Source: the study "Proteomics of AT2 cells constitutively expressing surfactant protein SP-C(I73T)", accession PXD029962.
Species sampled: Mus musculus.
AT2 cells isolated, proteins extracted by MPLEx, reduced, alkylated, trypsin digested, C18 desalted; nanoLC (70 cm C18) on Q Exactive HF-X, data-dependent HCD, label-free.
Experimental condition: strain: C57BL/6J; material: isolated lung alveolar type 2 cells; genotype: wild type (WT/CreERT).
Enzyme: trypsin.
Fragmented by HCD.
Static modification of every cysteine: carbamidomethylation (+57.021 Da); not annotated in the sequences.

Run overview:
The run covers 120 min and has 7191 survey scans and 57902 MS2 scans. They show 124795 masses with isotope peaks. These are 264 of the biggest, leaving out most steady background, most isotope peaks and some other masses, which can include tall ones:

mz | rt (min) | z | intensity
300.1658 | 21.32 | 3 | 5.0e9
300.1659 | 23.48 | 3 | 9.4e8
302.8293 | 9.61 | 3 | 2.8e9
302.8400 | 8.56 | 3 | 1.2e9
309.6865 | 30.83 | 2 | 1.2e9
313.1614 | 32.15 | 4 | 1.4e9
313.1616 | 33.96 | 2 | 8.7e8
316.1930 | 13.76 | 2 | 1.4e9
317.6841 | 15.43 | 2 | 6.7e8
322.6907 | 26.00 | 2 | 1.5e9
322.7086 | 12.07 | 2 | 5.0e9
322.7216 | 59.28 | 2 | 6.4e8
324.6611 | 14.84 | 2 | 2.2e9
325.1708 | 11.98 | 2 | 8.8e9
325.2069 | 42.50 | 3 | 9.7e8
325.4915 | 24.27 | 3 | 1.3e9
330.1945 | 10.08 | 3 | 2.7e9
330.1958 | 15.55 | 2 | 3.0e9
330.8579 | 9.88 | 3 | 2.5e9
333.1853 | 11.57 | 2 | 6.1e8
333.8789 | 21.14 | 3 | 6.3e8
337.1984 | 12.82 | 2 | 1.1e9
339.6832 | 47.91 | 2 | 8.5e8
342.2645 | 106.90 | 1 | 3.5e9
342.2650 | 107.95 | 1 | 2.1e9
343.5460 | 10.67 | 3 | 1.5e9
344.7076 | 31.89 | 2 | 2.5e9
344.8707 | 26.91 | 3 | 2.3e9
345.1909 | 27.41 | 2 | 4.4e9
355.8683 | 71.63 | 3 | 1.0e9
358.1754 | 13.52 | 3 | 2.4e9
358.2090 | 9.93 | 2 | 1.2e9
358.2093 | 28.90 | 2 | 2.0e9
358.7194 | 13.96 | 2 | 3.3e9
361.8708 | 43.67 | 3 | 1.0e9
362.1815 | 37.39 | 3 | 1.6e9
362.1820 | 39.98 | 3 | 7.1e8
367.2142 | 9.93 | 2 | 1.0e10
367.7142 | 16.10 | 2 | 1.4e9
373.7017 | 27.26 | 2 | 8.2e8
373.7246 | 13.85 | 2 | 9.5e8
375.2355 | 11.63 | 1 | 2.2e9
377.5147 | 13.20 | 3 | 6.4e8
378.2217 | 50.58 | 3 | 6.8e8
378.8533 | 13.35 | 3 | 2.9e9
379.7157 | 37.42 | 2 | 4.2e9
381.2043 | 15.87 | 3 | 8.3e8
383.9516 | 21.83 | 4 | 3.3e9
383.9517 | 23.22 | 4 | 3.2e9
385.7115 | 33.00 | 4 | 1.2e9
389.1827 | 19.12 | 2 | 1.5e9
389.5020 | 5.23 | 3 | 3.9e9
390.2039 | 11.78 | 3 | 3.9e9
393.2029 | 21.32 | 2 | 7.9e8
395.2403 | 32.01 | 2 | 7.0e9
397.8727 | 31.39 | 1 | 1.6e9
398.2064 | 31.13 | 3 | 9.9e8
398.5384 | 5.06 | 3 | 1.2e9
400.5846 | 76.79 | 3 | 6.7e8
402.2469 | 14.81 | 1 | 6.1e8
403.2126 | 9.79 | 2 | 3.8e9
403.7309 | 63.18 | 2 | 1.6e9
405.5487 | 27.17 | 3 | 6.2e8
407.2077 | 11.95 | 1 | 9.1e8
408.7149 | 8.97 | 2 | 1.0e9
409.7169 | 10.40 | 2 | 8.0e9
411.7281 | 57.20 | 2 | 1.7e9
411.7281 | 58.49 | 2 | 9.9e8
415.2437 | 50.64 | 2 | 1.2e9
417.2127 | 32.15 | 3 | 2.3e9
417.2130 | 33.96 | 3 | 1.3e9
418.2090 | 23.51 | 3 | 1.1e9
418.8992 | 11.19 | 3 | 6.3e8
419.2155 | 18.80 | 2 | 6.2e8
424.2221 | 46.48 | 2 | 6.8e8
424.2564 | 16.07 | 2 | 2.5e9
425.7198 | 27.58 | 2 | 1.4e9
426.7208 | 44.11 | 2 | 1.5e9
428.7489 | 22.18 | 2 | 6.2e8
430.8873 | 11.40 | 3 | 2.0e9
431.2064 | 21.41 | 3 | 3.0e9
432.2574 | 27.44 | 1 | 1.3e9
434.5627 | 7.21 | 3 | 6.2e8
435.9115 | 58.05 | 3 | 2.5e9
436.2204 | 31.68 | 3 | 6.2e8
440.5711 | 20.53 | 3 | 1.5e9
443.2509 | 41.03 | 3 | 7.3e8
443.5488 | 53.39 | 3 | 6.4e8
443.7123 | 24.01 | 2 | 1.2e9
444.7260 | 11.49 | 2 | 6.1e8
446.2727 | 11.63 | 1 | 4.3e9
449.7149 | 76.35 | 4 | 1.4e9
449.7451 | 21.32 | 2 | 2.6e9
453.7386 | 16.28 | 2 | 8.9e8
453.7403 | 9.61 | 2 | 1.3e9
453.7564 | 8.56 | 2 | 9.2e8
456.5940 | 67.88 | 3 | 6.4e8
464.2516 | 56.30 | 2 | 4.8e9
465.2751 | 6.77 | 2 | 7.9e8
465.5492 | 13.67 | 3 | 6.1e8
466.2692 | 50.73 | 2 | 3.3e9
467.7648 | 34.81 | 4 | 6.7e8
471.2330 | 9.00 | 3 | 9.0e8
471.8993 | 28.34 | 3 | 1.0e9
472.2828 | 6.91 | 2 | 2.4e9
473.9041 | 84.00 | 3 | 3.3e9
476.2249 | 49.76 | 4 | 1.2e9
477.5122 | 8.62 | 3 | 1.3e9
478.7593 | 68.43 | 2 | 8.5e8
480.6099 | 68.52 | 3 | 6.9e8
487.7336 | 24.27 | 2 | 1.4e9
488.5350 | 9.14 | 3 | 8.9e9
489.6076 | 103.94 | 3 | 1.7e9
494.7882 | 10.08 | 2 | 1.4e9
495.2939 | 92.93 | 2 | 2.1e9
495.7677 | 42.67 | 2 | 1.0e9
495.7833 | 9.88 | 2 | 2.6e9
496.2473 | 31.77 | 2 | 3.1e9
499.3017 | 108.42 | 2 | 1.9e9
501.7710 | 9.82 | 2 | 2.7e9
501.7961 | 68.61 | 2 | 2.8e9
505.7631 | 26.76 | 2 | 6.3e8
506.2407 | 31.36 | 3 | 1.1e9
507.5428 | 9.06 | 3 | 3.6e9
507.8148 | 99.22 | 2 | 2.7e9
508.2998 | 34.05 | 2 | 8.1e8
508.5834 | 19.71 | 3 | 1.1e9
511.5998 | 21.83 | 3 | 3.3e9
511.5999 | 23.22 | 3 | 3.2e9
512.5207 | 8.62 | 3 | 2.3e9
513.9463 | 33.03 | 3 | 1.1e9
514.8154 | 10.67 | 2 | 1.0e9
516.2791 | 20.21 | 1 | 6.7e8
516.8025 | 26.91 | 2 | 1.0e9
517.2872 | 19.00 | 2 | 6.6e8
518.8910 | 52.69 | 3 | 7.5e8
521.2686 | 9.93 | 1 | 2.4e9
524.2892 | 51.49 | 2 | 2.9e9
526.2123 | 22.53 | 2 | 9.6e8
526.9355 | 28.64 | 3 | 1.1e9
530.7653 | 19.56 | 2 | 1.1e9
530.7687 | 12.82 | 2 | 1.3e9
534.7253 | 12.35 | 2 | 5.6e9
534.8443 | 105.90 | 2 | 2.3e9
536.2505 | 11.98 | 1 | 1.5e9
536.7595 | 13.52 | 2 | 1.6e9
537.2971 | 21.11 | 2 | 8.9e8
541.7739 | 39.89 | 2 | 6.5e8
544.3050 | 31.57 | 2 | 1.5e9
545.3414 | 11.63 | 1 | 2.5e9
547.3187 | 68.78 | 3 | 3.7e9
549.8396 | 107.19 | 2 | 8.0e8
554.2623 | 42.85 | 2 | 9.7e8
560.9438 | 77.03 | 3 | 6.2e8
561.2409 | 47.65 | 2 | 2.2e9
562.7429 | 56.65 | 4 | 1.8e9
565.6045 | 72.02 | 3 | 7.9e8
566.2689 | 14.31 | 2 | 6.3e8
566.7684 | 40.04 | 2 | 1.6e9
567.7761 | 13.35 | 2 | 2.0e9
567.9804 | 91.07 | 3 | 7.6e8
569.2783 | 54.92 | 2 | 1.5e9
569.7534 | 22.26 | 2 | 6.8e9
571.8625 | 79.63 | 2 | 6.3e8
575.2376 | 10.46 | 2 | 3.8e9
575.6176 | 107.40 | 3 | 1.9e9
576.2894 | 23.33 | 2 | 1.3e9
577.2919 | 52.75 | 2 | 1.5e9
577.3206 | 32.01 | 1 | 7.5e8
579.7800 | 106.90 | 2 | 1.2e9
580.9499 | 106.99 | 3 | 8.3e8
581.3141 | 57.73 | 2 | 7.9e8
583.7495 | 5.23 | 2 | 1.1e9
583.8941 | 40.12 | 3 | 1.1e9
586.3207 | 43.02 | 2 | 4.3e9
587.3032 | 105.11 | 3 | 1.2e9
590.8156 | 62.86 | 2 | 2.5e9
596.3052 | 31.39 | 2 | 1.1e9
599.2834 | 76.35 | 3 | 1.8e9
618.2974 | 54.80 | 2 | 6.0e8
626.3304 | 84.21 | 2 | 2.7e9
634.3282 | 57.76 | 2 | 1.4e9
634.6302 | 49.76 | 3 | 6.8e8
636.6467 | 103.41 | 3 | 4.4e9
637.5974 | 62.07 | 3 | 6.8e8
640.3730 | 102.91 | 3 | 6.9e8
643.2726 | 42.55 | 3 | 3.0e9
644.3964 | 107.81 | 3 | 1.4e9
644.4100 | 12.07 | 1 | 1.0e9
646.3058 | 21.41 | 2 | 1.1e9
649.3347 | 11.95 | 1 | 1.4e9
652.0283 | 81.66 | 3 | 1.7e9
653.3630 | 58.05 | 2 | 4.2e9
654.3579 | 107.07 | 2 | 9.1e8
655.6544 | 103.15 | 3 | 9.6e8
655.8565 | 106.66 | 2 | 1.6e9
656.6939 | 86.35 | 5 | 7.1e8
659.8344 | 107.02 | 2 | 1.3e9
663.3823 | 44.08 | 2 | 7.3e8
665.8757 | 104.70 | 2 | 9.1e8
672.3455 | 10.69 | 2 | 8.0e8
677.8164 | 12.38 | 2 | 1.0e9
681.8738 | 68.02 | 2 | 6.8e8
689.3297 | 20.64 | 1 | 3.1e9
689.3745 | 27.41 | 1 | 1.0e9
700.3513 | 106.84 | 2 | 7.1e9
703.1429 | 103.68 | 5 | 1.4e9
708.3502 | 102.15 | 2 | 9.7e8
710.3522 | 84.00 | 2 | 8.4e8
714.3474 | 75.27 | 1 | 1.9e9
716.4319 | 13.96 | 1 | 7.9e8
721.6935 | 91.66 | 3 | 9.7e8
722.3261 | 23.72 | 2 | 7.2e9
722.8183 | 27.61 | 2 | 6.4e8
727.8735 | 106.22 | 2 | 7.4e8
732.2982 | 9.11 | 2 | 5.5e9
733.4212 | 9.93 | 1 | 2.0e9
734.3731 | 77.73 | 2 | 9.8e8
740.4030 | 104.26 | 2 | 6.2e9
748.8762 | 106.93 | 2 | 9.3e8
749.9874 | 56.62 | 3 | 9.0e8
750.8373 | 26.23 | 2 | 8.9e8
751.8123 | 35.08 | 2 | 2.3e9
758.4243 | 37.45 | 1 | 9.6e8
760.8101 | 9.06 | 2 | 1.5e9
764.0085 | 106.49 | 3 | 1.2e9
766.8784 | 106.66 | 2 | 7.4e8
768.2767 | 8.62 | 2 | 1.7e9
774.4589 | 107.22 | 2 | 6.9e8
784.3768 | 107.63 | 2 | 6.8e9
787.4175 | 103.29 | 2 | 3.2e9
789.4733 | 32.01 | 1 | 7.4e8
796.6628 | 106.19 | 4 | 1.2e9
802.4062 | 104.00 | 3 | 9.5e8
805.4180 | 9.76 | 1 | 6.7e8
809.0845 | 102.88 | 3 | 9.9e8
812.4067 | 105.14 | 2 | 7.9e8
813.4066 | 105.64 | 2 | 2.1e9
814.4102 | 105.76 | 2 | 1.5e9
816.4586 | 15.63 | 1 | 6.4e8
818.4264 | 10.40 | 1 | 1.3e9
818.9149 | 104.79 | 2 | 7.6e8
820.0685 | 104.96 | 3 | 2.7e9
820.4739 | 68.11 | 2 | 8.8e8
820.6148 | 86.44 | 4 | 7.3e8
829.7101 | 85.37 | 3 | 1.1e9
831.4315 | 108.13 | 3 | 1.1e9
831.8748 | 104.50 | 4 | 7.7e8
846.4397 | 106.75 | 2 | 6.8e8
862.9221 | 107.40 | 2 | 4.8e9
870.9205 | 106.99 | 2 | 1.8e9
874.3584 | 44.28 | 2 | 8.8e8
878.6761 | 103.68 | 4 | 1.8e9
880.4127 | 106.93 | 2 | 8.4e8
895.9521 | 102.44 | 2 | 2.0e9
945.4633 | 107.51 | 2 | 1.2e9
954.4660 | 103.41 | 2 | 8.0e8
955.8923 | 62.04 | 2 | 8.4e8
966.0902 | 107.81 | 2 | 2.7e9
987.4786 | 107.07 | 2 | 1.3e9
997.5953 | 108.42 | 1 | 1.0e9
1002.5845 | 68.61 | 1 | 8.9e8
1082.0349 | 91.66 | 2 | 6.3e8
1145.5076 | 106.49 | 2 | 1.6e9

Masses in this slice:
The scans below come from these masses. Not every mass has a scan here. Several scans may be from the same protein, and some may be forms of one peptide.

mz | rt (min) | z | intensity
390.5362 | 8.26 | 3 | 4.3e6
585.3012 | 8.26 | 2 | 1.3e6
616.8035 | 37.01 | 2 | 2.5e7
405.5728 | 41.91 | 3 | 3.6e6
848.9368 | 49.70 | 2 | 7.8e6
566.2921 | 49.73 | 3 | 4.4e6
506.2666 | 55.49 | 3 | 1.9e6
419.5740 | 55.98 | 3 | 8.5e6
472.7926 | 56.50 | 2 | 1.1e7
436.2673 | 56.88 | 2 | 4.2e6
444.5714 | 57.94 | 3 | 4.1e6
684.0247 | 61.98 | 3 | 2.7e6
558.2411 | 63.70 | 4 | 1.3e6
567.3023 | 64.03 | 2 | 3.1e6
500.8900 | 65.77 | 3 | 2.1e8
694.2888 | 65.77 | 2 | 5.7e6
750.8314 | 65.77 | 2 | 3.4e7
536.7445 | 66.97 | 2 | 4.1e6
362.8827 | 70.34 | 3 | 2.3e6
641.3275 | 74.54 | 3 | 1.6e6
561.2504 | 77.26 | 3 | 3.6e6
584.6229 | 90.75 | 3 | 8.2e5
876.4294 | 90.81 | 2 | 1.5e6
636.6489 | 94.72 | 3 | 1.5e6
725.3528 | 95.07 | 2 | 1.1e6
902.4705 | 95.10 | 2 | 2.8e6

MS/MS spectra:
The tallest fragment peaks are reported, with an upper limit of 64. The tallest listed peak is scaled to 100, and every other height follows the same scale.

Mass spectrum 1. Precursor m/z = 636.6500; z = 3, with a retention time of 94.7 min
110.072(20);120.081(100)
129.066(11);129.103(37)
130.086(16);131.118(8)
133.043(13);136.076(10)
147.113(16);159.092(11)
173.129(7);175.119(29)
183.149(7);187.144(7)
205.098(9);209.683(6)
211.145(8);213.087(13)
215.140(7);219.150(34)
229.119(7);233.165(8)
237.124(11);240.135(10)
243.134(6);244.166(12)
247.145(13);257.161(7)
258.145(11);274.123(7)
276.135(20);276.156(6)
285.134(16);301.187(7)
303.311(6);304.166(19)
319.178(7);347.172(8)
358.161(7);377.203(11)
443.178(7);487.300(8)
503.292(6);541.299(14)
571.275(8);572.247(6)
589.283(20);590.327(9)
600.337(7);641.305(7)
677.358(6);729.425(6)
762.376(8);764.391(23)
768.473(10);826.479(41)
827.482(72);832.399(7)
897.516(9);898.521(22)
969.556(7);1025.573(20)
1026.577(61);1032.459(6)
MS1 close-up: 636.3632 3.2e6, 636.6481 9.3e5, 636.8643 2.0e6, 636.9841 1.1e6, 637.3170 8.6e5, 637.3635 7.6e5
Peptide call: FHLQDFDQLSSSSAAVR, probability 90% / LFTFHADICTLPDTEK, probability 5%
Fragments explained for the first candidate: Imm-H at 110.072, Imm-F at 120.081, y1+ at 175.119, y2-NH3+ at 257.161, b2+ at 285.134, y5+ at 503.292, y6+ at 590.327, b5+ at 641.305, y7+ at 677.358, y8+ at 764.391
Further peaks fit a co-eluting peptide: VFGAAPLENVVR [z=2] - b2+ at 247.145, b3+ at 304.166, y4+ at 487.300, y6+ at 729.425, y7+ at 826.479, y8+ at 897.516, y10+ at 1025.573

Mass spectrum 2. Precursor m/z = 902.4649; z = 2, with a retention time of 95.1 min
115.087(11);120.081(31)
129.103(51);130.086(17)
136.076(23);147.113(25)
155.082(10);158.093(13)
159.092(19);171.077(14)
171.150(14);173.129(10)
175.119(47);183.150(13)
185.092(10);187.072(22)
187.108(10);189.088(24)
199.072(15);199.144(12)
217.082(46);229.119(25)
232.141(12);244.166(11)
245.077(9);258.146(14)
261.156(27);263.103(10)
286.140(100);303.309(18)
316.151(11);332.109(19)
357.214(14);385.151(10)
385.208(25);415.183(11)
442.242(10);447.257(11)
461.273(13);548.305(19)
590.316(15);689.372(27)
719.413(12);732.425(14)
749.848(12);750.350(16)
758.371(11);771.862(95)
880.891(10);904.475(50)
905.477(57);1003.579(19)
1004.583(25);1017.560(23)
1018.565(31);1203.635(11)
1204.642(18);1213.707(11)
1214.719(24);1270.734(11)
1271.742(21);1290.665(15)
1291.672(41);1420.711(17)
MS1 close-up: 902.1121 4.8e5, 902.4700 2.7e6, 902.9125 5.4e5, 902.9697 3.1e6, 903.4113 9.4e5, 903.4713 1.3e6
Peptide call: no peptide assigned

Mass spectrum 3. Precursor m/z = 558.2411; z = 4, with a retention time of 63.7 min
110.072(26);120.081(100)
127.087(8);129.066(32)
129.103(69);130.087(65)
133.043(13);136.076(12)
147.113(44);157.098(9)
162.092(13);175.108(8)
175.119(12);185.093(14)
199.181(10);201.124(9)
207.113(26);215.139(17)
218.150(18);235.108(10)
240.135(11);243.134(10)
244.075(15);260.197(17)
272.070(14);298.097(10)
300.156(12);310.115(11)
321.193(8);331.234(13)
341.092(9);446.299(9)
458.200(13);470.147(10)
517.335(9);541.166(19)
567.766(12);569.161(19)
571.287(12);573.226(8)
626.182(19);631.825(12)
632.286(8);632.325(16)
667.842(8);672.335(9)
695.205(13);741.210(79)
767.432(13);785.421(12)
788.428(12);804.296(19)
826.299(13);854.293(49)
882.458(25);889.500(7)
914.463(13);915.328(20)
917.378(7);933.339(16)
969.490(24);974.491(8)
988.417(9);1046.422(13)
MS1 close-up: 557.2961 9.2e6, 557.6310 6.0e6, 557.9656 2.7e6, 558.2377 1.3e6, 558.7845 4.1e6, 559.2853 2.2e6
Peptide call: no peptide assigned
A peptide near this m/z would explain some peaks: FSDSYASVIK [z=2] - y1+ at 147.113, b2+ at 235.108, y2+ at 260.197, y4+ at 446.299, y5+ at 517.335, y7+ at 767.432, y8+ at 882.458, y9+ at 969.490

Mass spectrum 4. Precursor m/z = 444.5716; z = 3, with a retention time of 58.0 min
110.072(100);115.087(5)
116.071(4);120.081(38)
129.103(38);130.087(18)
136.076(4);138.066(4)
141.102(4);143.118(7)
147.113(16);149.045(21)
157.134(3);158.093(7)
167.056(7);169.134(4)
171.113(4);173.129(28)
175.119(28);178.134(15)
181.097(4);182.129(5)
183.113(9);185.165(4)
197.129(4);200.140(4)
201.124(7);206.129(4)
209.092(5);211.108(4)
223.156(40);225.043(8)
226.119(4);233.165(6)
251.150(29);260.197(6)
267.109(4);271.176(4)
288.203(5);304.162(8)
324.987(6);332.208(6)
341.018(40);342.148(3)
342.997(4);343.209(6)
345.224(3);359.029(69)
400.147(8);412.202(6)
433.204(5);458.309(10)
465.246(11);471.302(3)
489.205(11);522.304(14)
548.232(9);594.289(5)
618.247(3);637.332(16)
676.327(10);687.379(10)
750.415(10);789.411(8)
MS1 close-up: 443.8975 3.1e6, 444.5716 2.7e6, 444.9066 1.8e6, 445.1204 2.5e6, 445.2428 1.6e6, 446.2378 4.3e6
Peptide call: QVMALLKDEER, probability 90%
Peaks accounted for: y1-NH3+ at 158.093, y1+ at 175.119, a2+ at 200.140, b2-NH3+ at 211.108, y2+ at 304.162, b3-NH3+ at 342.148, b4-H2O+ at 412.202, y3+ at 433.204, y4+ at 548.232, y5+ at 676.327, y6+ at 789.411

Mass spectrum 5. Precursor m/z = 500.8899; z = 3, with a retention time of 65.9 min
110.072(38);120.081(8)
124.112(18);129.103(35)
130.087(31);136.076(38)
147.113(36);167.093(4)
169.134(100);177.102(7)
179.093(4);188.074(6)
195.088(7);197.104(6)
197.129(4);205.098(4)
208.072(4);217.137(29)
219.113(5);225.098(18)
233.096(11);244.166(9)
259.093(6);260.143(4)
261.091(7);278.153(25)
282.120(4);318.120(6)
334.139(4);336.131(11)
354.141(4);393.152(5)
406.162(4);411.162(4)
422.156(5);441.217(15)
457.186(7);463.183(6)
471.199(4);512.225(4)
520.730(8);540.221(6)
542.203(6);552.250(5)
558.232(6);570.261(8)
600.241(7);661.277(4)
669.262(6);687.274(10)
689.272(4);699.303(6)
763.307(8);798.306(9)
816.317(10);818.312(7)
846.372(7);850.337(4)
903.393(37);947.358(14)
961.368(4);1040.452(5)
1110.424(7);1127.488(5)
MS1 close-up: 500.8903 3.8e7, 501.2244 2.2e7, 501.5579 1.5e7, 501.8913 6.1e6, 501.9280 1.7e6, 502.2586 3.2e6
Peptide call: LMESHGFEEYMK, probability 99%
Peaks accounted for: Imm-H at 110.072, Imm-F at 120.081, y1-H2O+ at 129.103, y1-NH3+ at 130.087, Imm-Y at 136.076, y1+ at 147.113, int. HG-CO at 167.093, int. GF-CO at 177.102, int. HG at 195.088, int. SH-CO at 197.104, int. GF at 205.098, a2+ at 217.137, int. SH at 225.098, int. ME-CO at 233.096, int. EE at 259.093, y2-H2O+ at 260.143, int. ME at 261.091, y2+ at 278.153, int. SHG at 282.120, int. GFE at 334.139, int. ESH-H2O at 336.131, int. ESH at 354.141, int. FEE at 406.162, int. ESHG at 411.162, int. EEY at 422.156, y3+ at 441.217, int. GFEE at 463.183, int. HGFE at 471.199, y8++ at 520.730, y4-H2O+ at 552.250, y4+ at 570.261, y5+ at 699.303, y6+ at 846.372, y7+ at 903.393, y8+ at 1040.452, y9+ at 1127.488

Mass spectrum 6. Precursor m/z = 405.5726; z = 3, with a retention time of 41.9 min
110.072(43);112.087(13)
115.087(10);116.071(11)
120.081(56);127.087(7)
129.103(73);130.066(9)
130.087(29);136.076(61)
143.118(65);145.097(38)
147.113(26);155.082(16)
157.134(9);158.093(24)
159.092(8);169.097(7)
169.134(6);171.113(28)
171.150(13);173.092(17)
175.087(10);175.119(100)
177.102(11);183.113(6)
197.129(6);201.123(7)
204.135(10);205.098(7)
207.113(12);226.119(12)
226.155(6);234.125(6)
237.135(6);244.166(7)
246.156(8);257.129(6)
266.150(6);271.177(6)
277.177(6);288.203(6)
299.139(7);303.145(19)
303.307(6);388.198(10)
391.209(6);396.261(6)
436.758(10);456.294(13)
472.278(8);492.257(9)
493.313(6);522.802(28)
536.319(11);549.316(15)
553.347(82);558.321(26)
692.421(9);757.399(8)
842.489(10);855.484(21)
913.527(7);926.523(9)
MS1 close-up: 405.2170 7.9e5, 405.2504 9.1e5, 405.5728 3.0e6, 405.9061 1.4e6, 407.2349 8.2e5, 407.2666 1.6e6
Peptide call: VATAYRPPALR, probability 99%
Peaks accounted for: Imm-R-NH3 at 112.087, Imm-Y at 136.076, a2+ at 143.118, int. AT-CO at 145.097, int. AT-H2O at 155.082, y1-NH3+ at 158.093, int. PA at 169.097, b2+ at 171.113, int. AT at 173.092, y1+ at 175.119, a3+ at 244.166, int. PPA at 266.150, y2-NH3+ at 271.177, y5++ at 277.177, y2+ at 288.203, int. AYR at 391.209, y7++ at 436.758, y4+ at 456.294, y8++ at 472.278, int. TAYR at 492.257, y9++ at 522.802, y5-NH3+ at 536.319, y10-H2O++ at 549.316, y5+ at 553.347, y10++ at 558.321, y6-NH3+ at 692.421, y7-NH3+ at 855.484, y8-NH3+ at 926.523

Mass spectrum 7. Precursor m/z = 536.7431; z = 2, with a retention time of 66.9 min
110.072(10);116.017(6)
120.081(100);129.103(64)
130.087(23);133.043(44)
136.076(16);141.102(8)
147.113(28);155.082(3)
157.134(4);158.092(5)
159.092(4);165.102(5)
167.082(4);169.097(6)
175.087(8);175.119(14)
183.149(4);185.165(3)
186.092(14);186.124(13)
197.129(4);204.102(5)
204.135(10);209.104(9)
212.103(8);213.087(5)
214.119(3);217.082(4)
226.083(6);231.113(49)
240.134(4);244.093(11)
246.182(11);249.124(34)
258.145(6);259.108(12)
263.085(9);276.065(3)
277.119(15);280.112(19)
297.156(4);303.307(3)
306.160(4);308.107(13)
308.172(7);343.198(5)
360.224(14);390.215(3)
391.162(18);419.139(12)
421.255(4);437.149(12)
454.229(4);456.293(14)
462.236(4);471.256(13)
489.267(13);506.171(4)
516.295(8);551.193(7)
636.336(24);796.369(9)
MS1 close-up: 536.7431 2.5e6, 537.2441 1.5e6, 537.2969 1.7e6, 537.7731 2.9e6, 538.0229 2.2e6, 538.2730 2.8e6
Peptide call: EFCFENVK, probability 99%
Peaks accounted for: Imm-F at 120.081, y1-H2O+ at 129.103, y1-NH3+ at 130.087, Imm-C(cam) at 133.043, y1+ at 147.113, y2+ at 246.182, a2+ at 249.124, b2-H2O+ at 259.108, b2+ at 277.119, y3-NH3+ at 343.198, y3+ at 360.224, int. FEN at 391.162, b3-H2O+ at 419.139, b3+ at 437.149, y4-H2O+ at 471.256, y4+ at 489.267, int. CFEN at 551.193, y5+ at 636.336, y6+ at 796.369

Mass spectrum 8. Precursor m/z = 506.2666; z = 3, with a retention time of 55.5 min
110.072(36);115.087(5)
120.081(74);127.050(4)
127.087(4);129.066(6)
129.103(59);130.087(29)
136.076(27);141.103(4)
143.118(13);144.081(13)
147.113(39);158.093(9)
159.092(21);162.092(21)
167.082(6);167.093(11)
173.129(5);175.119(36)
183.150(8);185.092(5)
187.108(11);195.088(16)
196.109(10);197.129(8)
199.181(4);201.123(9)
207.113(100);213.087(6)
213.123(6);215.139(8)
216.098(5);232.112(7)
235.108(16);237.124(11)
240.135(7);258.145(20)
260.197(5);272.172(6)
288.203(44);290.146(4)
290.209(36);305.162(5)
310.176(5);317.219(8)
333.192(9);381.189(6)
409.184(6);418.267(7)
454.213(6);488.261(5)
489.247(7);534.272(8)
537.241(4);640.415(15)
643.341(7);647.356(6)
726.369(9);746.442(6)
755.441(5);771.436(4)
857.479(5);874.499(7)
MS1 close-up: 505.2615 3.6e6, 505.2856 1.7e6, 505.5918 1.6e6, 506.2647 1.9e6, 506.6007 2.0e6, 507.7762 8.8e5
Peptide call: SFDVGHQSQITGIK, probability 99%
Peaks accounted for: Imm-H at 110.072, Imm-F at 120.081, y1-H2O+ at 129.103, y1-NH3+ at 130.087, y1+ at 147.113, y4-NH3++ at 201.123, a2+ at 207.113, b2+ at 235.108, y2+ at 260.197, y3+ at 317.219, int. DVGH at 409.184, y4+ at 418.267, y7+ at 746.442, y8-NH3+ at 857.479, y8+ at 874.499

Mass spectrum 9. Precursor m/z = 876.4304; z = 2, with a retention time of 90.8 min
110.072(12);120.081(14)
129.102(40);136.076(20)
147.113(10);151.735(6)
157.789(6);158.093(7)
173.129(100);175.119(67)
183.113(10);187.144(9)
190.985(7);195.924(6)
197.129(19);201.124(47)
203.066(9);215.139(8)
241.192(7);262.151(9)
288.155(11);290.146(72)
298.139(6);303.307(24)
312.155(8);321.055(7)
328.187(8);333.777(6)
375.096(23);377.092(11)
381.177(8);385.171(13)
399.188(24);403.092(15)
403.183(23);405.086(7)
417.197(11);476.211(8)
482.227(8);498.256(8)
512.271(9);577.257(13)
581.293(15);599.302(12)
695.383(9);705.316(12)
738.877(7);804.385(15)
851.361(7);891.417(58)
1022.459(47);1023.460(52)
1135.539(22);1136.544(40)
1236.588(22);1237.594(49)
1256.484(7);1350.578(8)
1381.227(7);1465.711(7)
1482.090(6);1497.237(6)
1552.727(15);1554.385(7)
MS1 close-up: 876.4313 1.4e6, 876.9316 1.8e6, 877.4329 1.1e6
Peptide call: TVSDLTLMSVQTADDR, probability 99%
Peaks accounted for: y1-NH3+ at 158.093, a2+ at 173.129, y1+ at 175.119, b2-H2O+ at 183.113, int. LT-CO at 187.144, int. LT-H2O at 197.129, b2+ at 201.124, int. SD at 203.066, int. LT at 215.139, b3+ at 288.155, y2+ at 290.146, b4-H2O+ at 385.171, b4+ at 403.183, int. SDLT at 417.197, y4+ at 476.211, b5-H2O+ at 498.256, y5+ at 577.257, b6-H2O+ at 599.302, y6+ at 705.316, y7+ at 804.385, y8+ at 891.417, y9+ at 1022.459, y9+ 13C at 1023.460, y10+ at 1135.539, y11+ at 1236.588

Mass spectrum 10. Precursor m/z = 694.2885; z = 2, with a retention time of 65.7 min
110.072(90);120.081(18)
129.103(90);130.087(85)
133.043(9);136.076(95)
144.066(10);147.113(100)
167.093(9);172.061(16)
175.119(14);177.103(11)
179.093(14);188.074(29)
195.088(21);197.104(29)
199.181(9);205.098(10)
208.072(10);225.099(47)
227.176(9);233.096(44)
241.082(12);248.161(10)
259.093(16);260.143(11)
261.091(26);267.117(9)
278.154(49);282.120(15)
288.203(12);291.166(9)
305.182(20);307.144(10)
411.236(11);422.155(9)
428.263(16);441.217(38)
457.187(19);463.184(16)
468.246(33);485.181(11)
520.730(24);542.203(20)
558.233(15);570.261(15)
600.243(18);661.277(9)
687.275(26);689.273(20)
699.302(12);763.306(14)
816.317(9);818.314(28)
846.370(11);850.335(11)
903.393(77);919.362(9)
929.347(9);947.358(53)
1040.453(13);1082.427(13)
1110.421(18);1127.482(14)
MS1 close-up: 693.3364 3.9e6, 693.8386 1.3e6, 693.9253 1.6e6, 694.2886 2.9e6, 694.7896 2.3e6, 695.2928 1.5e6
Relative to scan 5, this peptide measures about 113.09 Da lighter. The two peak together, so the shorter may have broken off the longer in the ion source. The peaks in common include that scan's y3+, y4+, y5+, y6+, y7+, y8+, y8++ and y9+.
Peptide call: MESHGFEEYMK, probability 99%
Peaks accounted for: Imm-H at 110.072, Imm-F at 120.081, y1-H2O+ at 129.103, y1-NH3+ at 130.087, Imm-Y at 136.076, y1+ at 147.113, int. HG-CO at 167.093, int. GF-CO at 177.103, int. HG at 195.088, int. SH-CO at 197.104, int. GF at 205.098, int. SH at 225.099, a2+ at 233.096, int. EE-H2O at 241.082, int. EE at 259.093, y2-H2O+ at 260.143, b2+ at 261.091, y2+ at 278.154, int. SHG at 282.120, int. EEY at 422.155, y3+ at 441.217, a4+ at 457.187, int. GFEE at 463.184, b4+ at 485.181, y8++ at 520.730, b5+ at 542.203, y4+ at 570.261, a6+ at 661.277, b6+ at 689.273, y5+ at 699.302, b7+ at 818.314, y6+ at 846.370, y7+ at 903.393, a8+ at 919.362, b8-H2O+ at 929.347, b8+ at 947.358, y8+ at 1040.453, a9+ at 1082.427, b9+ at 1110.421, y9+ at 1127.482

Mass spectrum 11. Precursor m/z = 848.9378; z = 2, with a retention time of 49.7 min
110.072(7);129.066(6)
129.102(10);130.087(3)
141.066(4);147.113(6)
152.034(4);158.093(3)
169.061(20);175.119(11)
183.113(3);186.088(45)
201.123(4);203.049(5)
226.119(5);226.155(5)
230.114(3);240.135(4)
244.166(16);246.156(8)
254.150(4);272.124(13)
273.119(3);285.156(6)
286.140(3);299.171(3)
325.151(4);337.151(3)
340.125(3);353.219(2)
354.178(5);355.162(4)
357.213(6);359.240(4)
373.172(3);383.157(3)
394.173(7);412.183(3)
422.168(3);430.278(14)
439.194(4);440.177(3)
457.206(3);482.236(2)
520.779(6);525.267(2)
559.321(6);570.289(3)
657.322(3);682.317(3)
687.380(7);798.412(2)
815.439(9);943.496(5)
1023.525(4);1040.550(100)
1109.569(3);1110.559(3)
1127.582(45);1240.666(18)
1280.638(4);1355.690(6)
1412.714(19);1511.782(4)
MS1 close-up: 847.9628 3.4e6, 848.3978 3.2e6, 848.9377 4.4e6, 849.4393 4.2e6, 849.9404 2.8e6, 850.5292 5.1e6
Peptide call: GQVGDLSPQQQEALAR, probability 99%
Peaks accounted for: a2+ at 158.093, b2-NH3+ at 169.061, y1+ at 175.119, int. LS-H2O at 183.113, b2+ at 186.088, int. LS at 201.123, int. PQ at 226.119, y2+ at 246.156, int. VGD at 272.124, b3+ at 285.156, int. GDL at 286.140, b4-NH3+ at 325.151, int. PQQ at 354.178, y3+ at 359.240, int. GDLS at 373.172, y4+ at 430.278, b5-H2O+ at 439.194, b5-NH3+ at 440.177, b5+ at 457.206, int. PQQQ at 482.236, y9++ at 520.779, y5+ at 559.321, b6+ at 570.289, b7+ at 657.322, int. PQQQEA at 682.317, y6+ at 687.380, y7-NH3+ at 798.412, y7+ at 815.439, y8+ at 943.496, y9-NH3+ at 1023.525, y9+ at 1040.550, y10-H2O+ at 1109.569, y10-NH3+ at 1110.559, y10+ at 1127.582, y11+ at 1240.666, y12+ at 1355.690, y13+ at 1412.714, y14+ at 1511.782

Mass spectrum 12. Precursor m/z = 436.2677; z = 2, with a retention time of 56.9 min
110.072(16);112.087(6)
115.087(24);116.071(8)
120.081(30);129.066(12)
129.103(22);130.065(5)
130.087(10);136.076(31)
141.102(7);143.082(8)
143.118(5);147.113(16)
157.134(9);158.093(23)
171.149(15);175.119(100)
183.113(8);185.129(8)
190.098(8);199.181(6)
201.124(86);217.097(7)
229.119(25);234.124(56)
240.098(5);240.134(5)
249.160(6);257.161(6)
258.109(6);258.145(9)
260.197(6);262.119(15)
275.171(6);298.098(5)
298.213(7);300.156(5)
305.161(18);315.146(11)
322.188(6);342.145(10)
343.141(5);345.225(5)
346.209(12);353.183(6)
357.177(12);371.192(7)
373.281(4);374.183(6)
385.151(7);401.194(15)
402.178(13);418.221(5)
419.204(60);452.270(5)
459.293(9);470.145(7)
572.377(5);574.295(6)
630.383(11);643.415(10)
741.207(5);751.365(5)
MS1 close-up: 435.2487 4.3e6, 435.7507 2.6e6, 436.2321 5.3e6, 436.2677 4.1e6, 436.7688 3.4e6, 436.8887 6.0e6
Peptide call: AAVEQLLK, probability 80% / LQELIQK, probability 10%
Fragments explained for the first candidate: a2+ at 115.087, y1-H2O+ at 129.103, y1-NH3+ at 130.087, b2+ at 143.082, y1+ at 147.113, y2+ at 260.197, b4-H2O+ at 353.183, b4+ at 371.192, y3+ at 373.281, y5+ at 630.383
Further peaks fit a co-eluting peptide: DLAIIAQK [z=2] - b2+ at 229.119, y2+ at 275.171, b3+ at 300.156, y3+ at 346.209, y4+ at 459.293, y5+ at 572.377, y6+ at 643.415

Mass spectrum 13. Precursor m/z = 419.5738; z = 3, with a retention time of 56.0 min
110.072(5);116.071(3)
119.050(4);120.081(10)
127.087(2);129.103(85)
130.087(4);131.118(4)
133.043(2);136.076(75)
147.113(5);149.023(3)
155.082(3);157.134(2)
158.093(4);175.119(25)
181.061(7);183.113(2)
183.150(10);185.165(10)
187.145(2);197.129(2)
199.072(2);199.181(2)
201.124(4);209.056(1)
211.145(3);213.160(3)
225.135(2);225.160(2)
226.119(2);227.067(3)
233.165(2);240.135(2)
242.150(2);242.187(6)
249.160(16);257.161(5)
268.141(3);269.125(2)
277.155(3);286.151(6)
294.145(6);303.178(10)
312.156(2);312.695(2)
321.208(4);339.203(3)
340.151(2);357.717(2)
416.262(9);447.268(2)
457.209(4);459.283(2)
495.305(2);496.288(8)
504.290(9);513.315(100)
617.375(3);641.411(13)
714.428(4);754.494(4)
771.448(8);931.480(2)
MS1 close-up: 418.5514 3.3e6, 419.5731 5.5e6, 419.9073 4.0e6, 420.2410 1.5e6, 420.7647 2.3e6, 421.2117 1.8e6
Peptide call: VLLCGPLGSGKR, probability 90%
Peaks accounted for: Imm-C(cam) at 133.043, y1-NH3+ at 158.093, y1+ at 175.119, a2+ at 185.165, b2+ at 213.160, y7++ at 357.717, y4+ at 447.268, y5+ at 504.290, y6+ at 617.375, y7+ at 714.428, y8+ at 771.448, y9+ at 931.480

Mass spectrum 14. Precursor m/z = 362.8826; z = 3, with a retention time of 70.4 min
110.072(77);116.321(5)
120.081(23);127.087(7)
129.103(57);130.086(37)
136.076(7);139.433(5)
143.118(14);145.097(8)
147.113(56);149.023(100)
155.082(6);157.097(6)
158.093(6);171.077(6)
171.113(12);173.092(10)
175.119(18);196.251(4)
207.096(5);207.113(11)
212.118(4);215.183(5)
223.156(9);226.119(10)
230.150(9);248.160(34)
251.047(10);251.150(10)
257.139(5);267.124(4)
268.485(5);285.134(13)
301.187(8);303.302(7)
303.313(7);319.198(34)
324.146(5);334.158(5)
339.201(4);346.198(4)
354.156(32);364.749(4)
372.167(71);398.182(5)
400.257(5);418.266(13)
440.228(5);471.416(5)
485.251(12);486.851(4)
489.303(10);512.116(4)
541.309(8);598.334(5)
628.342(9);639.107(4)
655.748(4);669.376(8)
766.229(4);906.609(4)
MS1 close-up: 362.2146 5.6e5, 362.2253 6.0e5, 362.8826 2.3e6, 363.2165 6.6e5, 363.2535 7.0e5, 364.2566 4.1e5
Peptide call: SFHILAVATK, probability 99%
Peaks accounted for: Imm-H at 110.072, Imm-F at 120.081, y1-H2O+ at 129.103, y1-NH3+ at 130.086, int. AV-CO at 143.118, int. AT-CO at 145.097, y1+ at 147.113, int. AT-H2O at 155.082, int. AV at 171.113, int. AT at 173.092, a2+ at 207.113, int. HI-CO at 223.156, y2-H2O+ at 230.150, y2+ at 248.160, int. HI at 251.150, int. FH-CO at 257.139, int. FH at 285.134, y3-H2O+ at 301.187, y3+ at 319.198, b3-H2O+ at 354.156, b3+ at 372.167, y4-H2O+ at 400.257, y4+ at 418.266, b4+ at 485.251, y5+ at 489.303, b5+ at 598.334, b6+ at 669.376

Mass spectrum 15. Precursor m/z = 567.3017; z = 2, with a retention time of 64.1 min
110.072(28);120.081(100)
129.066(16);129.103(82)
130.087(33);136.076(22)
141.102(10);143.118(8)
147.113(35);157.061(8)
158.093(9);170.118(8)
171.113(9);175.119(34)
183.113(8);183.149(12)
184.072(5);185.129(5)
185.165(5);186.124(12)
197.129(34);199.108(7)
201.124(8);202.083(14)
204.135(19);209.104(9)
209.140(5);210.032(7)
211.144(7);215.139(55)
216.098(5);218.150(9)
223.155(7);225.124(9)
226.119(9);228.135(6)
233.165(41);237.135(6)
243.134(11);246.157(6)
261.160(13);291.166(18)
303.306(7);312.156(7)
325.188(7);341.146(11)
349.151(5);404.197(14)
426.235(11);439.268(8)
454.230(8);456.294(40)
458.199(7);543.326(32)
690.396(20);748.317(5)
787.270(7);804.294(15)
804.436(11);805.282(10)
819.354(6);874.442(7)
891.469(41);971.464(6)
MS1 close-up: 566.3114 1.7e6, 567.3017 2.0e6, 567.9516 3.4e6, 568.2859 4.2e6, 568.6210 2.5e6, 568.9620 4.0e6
Peptide call: EISNFSPIAR, probability 99%
Peaks accounted for: Imm-F at 120.081, y1-NH3+ at 158.093, y1+ at 175.119, a2+ at 215.139, b2-H2O+ at 225.124, b2+ at 243.134, y2+ at 246.157, b3-H2O+ at 312.156, int. SNF at 349.151, y4-NH3+ at 439.268, y4+ at 456.294, y5+ at 543.326, y6+ at 690.396, y7+ at 804.436, y8-NH3+ at 874.442, y8+ at 891.469

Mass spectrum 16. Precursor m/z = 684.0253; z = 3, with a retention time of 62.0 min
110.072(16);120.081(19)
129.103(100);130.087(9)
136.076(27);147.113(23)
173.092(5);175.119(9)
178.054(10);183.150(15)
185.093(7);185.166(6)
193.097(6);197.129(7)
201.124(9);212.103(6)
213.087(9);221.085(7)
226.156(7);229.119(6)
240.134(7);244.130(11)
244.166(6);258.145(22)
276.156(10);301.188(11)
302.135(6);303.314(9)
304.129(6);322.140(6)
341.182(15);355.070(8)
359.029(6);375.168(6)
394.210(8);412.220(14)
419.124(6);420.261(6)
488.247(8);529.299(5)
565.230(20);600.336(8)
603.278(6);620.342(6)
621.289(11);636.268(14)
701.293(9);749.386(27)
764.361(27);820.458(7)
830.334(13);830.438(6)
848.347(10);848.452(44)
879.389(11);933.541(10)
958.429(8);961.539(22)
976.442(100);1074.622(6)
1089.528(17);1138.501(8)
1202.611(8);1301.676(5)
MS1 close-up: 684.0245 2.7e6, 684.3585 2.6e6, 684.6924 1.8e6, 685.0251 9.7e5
Peptide call: KVGYTAEVLLPDKACEEK, probability 99%
Peaks accounted for: y1-H2O+ at 129.103, y1-NH3+ at 130.087, Imm-Y at 136.076, y1+ at 147.113, int. TA at 173.092, int. PD-CO at 185.093, int. EV-CO at 201.124, int. PD at 213.087, int. EV at 229.119, int. DK at 244.130, y2-H2O+ at 258.145, y2+ at 276.156, int. TAE at 302.135, int. GYT-H2O at 304.129, int. GYT at 322.140, int. PDK at 341.182, int. PDKA at 412.220, int. CEE at 419.124, b10-NH3++ at 529.299, y4+ at 565.230, b6+ at 620.342, y5+ at 636.268, int. PDKACE at 701.293, b7+ at 749.386, y6+ at 764.361, a8+ at 820.458, b8-H2O+ at 830.438, b8+ at 848.452, y7+ at 879.389, a9+ at 933.541, y8-H2O+ at 958.429, b9+ at 961.539, y8+ at 976.442, b10+ at 1074.622, y9+ at 1089.528, y10+ at 1202.611, y11+ at 1301.676

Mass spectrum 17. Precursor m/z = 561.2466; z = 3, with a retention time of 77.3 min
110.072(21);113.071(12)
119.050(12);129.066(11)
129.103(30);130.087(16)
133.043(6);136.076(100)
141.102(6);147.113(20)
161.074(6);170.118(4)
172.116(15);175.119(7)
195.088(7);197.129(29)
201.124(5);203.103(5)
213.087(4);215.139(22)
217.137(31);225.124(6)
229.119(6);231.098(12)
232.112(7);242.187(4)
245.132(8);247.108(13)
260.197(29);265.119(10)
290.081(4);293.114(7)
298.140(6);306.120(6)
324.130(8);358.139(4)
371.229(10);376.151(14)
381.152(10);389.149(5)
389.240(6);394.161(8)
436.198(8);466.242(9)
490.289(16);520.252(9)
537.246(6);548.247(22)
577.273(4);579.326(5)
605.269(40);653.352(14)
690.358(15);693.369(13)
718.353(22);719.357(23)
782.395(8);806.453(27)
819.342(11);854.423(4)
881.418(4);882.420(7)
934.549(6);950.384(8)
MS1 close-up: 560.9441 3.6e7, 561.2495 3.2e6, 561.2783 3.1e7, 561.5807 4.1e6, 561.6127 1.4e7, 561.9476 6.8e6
Peptide call: MIVECVMNN[Ammonia-loss]ATCTR, probability 20% / MIVECVMN[Ammonia-loss]NATCTR, probability 20% / another sequence or form, probability 60%
Fragments explained for the first candidate: Imm-C(cam) at 133.043, y1+ at 175.119, a2+ at 217.137, b2+ at 245.132, y3+ at 436.198, y4+ at 537.246, y7+ at 819.342, y8+ at 950.384

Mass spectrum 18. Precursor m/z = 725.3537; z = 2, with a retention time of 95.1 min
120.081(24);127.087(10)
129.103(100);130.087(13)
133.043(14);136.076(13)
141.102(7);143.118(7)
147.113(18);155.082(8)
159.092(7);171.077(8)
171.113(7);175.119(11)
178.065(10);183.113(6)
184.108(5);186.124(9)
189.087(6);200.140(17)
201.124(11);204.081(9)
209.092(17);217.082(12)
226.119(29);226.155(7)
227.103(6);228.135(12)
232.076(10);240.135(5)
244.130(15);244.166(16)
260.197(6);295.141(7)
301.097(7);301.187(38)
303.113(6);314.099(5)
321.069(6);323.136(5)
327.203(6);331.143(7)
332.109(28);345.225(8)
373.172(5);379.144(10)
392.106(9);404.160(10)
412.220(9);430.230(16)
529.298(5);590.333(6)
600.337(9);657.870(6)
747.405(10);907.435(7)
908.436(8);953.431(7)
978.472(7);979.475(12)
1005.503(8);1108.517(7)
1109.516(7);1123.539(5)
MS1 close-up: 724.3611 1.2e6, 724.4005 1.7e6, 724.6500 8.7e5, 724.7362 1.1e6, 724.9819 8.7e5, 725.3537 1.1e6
Peptide call: TDDLSNDVCAVLK, probability 90%
Peaks accounted for: y1-H2O+ at 129.103, y1-NH3+ at 130.087, Imm-C(cam) at 133.043, y1+ at 147.113, a2+ at 189.087, b2+ at 217.082, y2+ at 260.197, b3-H2O+ at 314.099, b3+ at 332.109, y5+ at 590.333, y9+ at 1005.503

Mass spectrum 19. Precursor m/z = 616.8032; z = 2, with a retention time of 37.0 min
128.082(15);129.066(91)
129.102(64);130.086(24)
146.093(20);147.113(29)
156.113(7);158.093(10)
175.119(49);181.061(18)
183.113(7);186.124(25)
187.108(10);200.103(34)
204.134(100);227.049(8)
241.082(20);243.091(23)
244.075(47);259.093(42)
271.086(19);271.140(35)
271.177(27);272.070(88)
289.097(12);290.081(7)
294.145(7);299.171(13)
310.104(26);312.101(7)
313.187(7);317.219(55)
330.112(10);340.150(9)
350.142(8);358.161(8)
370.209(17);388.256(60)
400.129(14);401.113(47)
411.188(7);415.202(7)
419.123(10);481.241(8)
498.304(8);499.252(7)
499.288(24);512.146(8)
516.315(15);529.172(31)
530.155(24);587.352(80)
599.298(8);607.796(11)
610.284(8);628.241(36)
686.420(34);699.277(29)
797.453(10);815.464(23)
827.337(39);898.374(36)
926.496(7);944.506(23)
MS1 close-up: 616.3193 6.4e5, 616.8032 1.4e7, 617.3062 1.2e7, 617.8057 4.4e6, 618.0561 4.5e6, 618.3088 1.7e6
Peptide call: QCEEVAQALGK, probability 99%
Peaks accounted for: y1-H2O+ at 129.102, y1-NH3+ at 130.086, y1+ at 147.113, y2-H2O+ at 186.124, y2-NH3+ at 187.108, int. AQ at 200.103, y2+ at 204.134, int. EE-H2O at 241.082, int. EE at 259.093, b2-H2O+ at 271.086, int. AQA at 271.140, b2-NH3+ at 272.070, b2+ at 289.097, int. CE at 290.081, int. VAQ at 299.171, int. QAL at 313.187, y3+ at 317.219, int. EEV-H2O at 340.150, int. EEV at 358.161, int. VAQA at 370.209, y4+ at 388.256, b3-H2O+ at 400.129, b3-NH3+ at 401.113, int. CEE at 419.123, y5-NH3+ at 499.288, y5+ at 516.315, b4-H2O+ at 529.172, b4-NH3+ at 530.155, y6+ at 587.352, precursor-H2O++ at 607.796, b5-H2O+ at 628.241, y7+ at 686.420, b6-H2O+ at 699.277, y8-H2O+ at 797.453, y8+ at 815.464, b7-H2O+ at 827.337, b8-H2O+ at 898.374, y9-H2O+ at 926.496, y9+ at 944.506

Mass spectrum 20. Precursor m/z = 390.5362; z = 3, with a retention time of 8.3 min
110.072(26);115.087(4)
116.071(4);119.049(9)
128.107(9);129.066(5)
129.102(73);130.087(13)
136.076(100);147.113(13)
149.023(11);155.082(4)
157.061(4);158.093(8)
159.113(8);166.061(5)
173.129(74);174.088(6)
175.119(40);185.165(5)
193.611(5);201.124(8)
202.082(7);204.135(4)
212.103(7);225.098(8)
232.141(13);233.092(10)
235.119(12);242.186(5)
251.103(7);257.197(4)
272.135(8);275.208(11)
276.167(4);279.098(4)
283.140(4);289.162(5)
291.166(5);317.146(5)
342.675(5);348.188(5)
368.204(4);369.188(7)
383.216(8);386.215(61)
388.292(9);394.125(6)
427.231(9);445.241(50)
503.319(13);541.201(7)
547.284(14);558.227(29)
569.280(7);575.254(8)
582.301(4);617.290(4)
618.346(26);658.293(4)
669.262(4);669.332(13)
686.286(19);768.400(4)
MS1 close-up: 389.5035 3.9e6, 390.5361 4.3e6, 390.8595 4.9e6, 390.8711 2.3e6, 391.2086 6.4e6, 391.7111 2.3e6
Peptide call: TVNSVSHPGSGK, probability 99%
Peaks accounted for: Imm-H at 110.072, y1-H2O+ at 129.102, y1-NH3+ at 130.087, y1+ at 147.113, a2+ at 173.129, b2+ at 201.124, int. GSG at 202.082, y2+ at 204.135, y6-NH3++ at 283.140, y3+ at 291.166, y4+ at 348.188, y5-H2O+ at 427.231, y5+ at 445.241, y6+ at 582.301, y7+ at 669.332, y8+ at 768.400

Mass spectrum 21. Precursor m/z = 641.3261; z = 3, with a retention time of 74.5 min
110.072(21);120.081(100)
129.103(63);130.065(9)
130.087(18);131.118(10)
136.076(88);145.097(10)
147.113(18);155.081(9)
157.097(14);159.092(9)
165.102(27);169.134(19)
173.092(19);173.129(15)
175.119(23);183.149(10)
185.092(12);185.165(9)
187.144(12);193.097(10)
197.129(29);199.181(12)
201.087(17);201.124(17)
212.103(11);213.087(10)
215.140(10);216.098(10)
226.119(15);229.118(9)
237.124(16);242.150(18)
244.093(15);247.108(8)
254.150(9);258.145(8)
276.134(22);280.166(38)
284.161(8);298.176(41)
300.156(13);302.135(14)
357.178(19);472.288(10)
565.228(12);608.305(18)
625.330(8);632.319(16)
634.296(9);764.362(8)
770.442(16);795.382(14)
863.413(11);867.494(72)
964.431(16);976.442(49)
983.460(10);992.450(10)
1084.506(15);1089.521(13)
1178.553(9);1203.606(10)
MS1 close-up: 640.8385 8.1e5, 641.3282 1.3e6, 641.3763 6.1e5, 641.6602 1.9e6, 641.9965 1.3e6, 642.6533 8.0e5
Relative to scan 16, this peptide measures about 128.10 Da lighter. Shared peaks include scan 16's y1+, y4+, y6+, y8+ and y9+.
Peptide call: VGYTAEVLLPDKACEEK, probability 90%
Peaks accounted for: a2+ at 129.103, y1-NH3+ at 130.087, Imm-Y at 136.076, y1+ at 147.113, b2+ at 157.097, y2-H2O+ at 258.145, int. AEV at 300.156, int. TAE at 302.135, y4+ at 565.228, y16+++ at 608.305, y6+ at 764.362, y8+ at 976.442, y9+ at 1089.521

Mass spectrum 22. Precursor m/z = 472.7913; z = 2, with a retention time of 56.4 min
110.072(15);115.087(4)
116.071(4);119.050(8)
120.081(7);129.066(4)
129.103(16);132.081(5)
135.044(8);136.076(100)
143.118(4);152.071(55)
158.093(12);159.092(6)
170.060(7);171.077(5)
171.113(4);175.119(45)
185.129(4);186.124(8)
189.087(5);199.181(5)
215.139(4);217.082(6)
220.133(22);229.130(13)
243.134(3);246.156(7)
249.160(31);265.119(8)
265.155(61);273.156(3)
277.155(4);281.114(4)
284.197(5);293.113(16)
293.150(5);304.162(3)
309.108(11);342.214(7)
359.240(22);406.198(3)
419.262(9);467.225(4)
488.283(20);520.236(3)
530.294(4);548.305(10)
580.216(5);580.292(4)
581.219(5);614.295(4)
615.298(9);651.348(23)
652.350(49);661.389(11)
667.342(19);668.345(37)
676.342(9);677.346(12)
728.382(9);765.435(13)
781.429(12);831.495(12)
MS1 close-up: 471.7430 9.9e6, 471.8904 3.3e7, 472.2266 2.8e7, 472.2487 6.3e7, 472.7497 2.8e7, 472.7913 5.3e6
Peptide call: not identified

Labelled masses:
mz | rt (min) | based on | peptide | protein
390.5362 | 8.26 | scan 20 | TVNSVSHPGSGK | Tcof1
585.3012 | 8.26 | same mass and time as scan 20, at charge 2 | TVNSVSHPGSGK | Tcof1
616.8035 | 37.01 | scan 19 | QCEEVAQALGK | Galk1
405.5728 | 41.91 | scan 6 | VATAYRPPALR | Eif2a
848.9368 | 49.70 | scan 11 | GQVGDLSPQQQEALAR | Sec14l4
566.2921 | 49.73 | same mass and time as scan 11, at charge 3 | GQVGDLSPQQQEALAR | Sec14l4
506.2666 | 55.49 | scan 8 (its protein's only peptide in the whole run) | SFDVGHQSQITGIK | Fbxw9 (rests on one peptide)
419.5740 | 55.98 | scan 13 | VLLCGPLGSGKR | Ak8
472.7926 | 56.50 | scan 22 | no label | -
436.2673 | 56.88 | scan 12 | AAVEQLLK (uncertain) | Sympk, if the peptide is right
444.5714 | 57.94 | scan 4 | QVMALLKDEER | Epn3
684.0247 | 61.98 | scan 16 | KVGYTAEVLLPDKACEEK | Sec14l4
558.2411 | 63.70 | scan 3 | no label | -
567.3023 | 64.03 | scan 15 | EISNFSPIAR | Mapk13
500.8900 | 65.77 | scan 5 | LMESHGFEEYMK | Fabp5
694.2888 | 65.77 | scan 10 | MESHGFEEYMK | Fabp5
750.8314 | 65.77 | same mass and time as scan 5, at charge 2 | LMESHGFEEYMK | Fabp5
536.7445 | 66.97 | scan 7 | EFCFENVK | Inpp5b
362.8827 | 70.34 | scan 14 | SFHILAVATK | Seh1l
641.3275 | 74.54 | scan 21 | VGYTAEVLLPDKACEEK | Sec14l4
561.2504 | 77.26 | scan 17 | MIVECVMNN[Ammonia-loss]ATCTR (only a guess) | Fabp5, if the peptide is right
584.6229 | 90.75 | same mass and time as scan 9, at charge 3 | TVSDLTLMSVQTADDR | Inpp5b
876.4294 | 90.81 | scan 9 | TVSDLTLMSVQTADDR | Inpp5b
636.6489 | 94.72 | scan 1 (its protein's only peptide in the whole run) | FHLQDFDQLSSSSAAVR | Tmem17 (rests on one peptide)
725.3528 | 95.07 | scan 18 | TDDLSNDVCAVLK | Pkn2
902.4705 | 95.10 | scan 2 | no label | -

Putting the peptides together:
- Scans 5 and 10: 2 peptides of Fatty acid-binding protein 5 (Fabp5, Q05816). These scans cover residues 13-24 of its 135 residues. Scan 17 may belong here too.
- Scans 7 and 9: 2 peptides of Type II inositol 1,4,5-trisphosphate 5-phosphatase (Inpp5b, Q8K337). These scans cover residues 676-683 and 805-820 of its 993 residues.
- Scans 11, 16 and 21: 3 peptides of SEC14-like protein 4 (Sec14l4, Q8R0F9). These scans cover residues 3-18 and 376-393 of its 403 residues.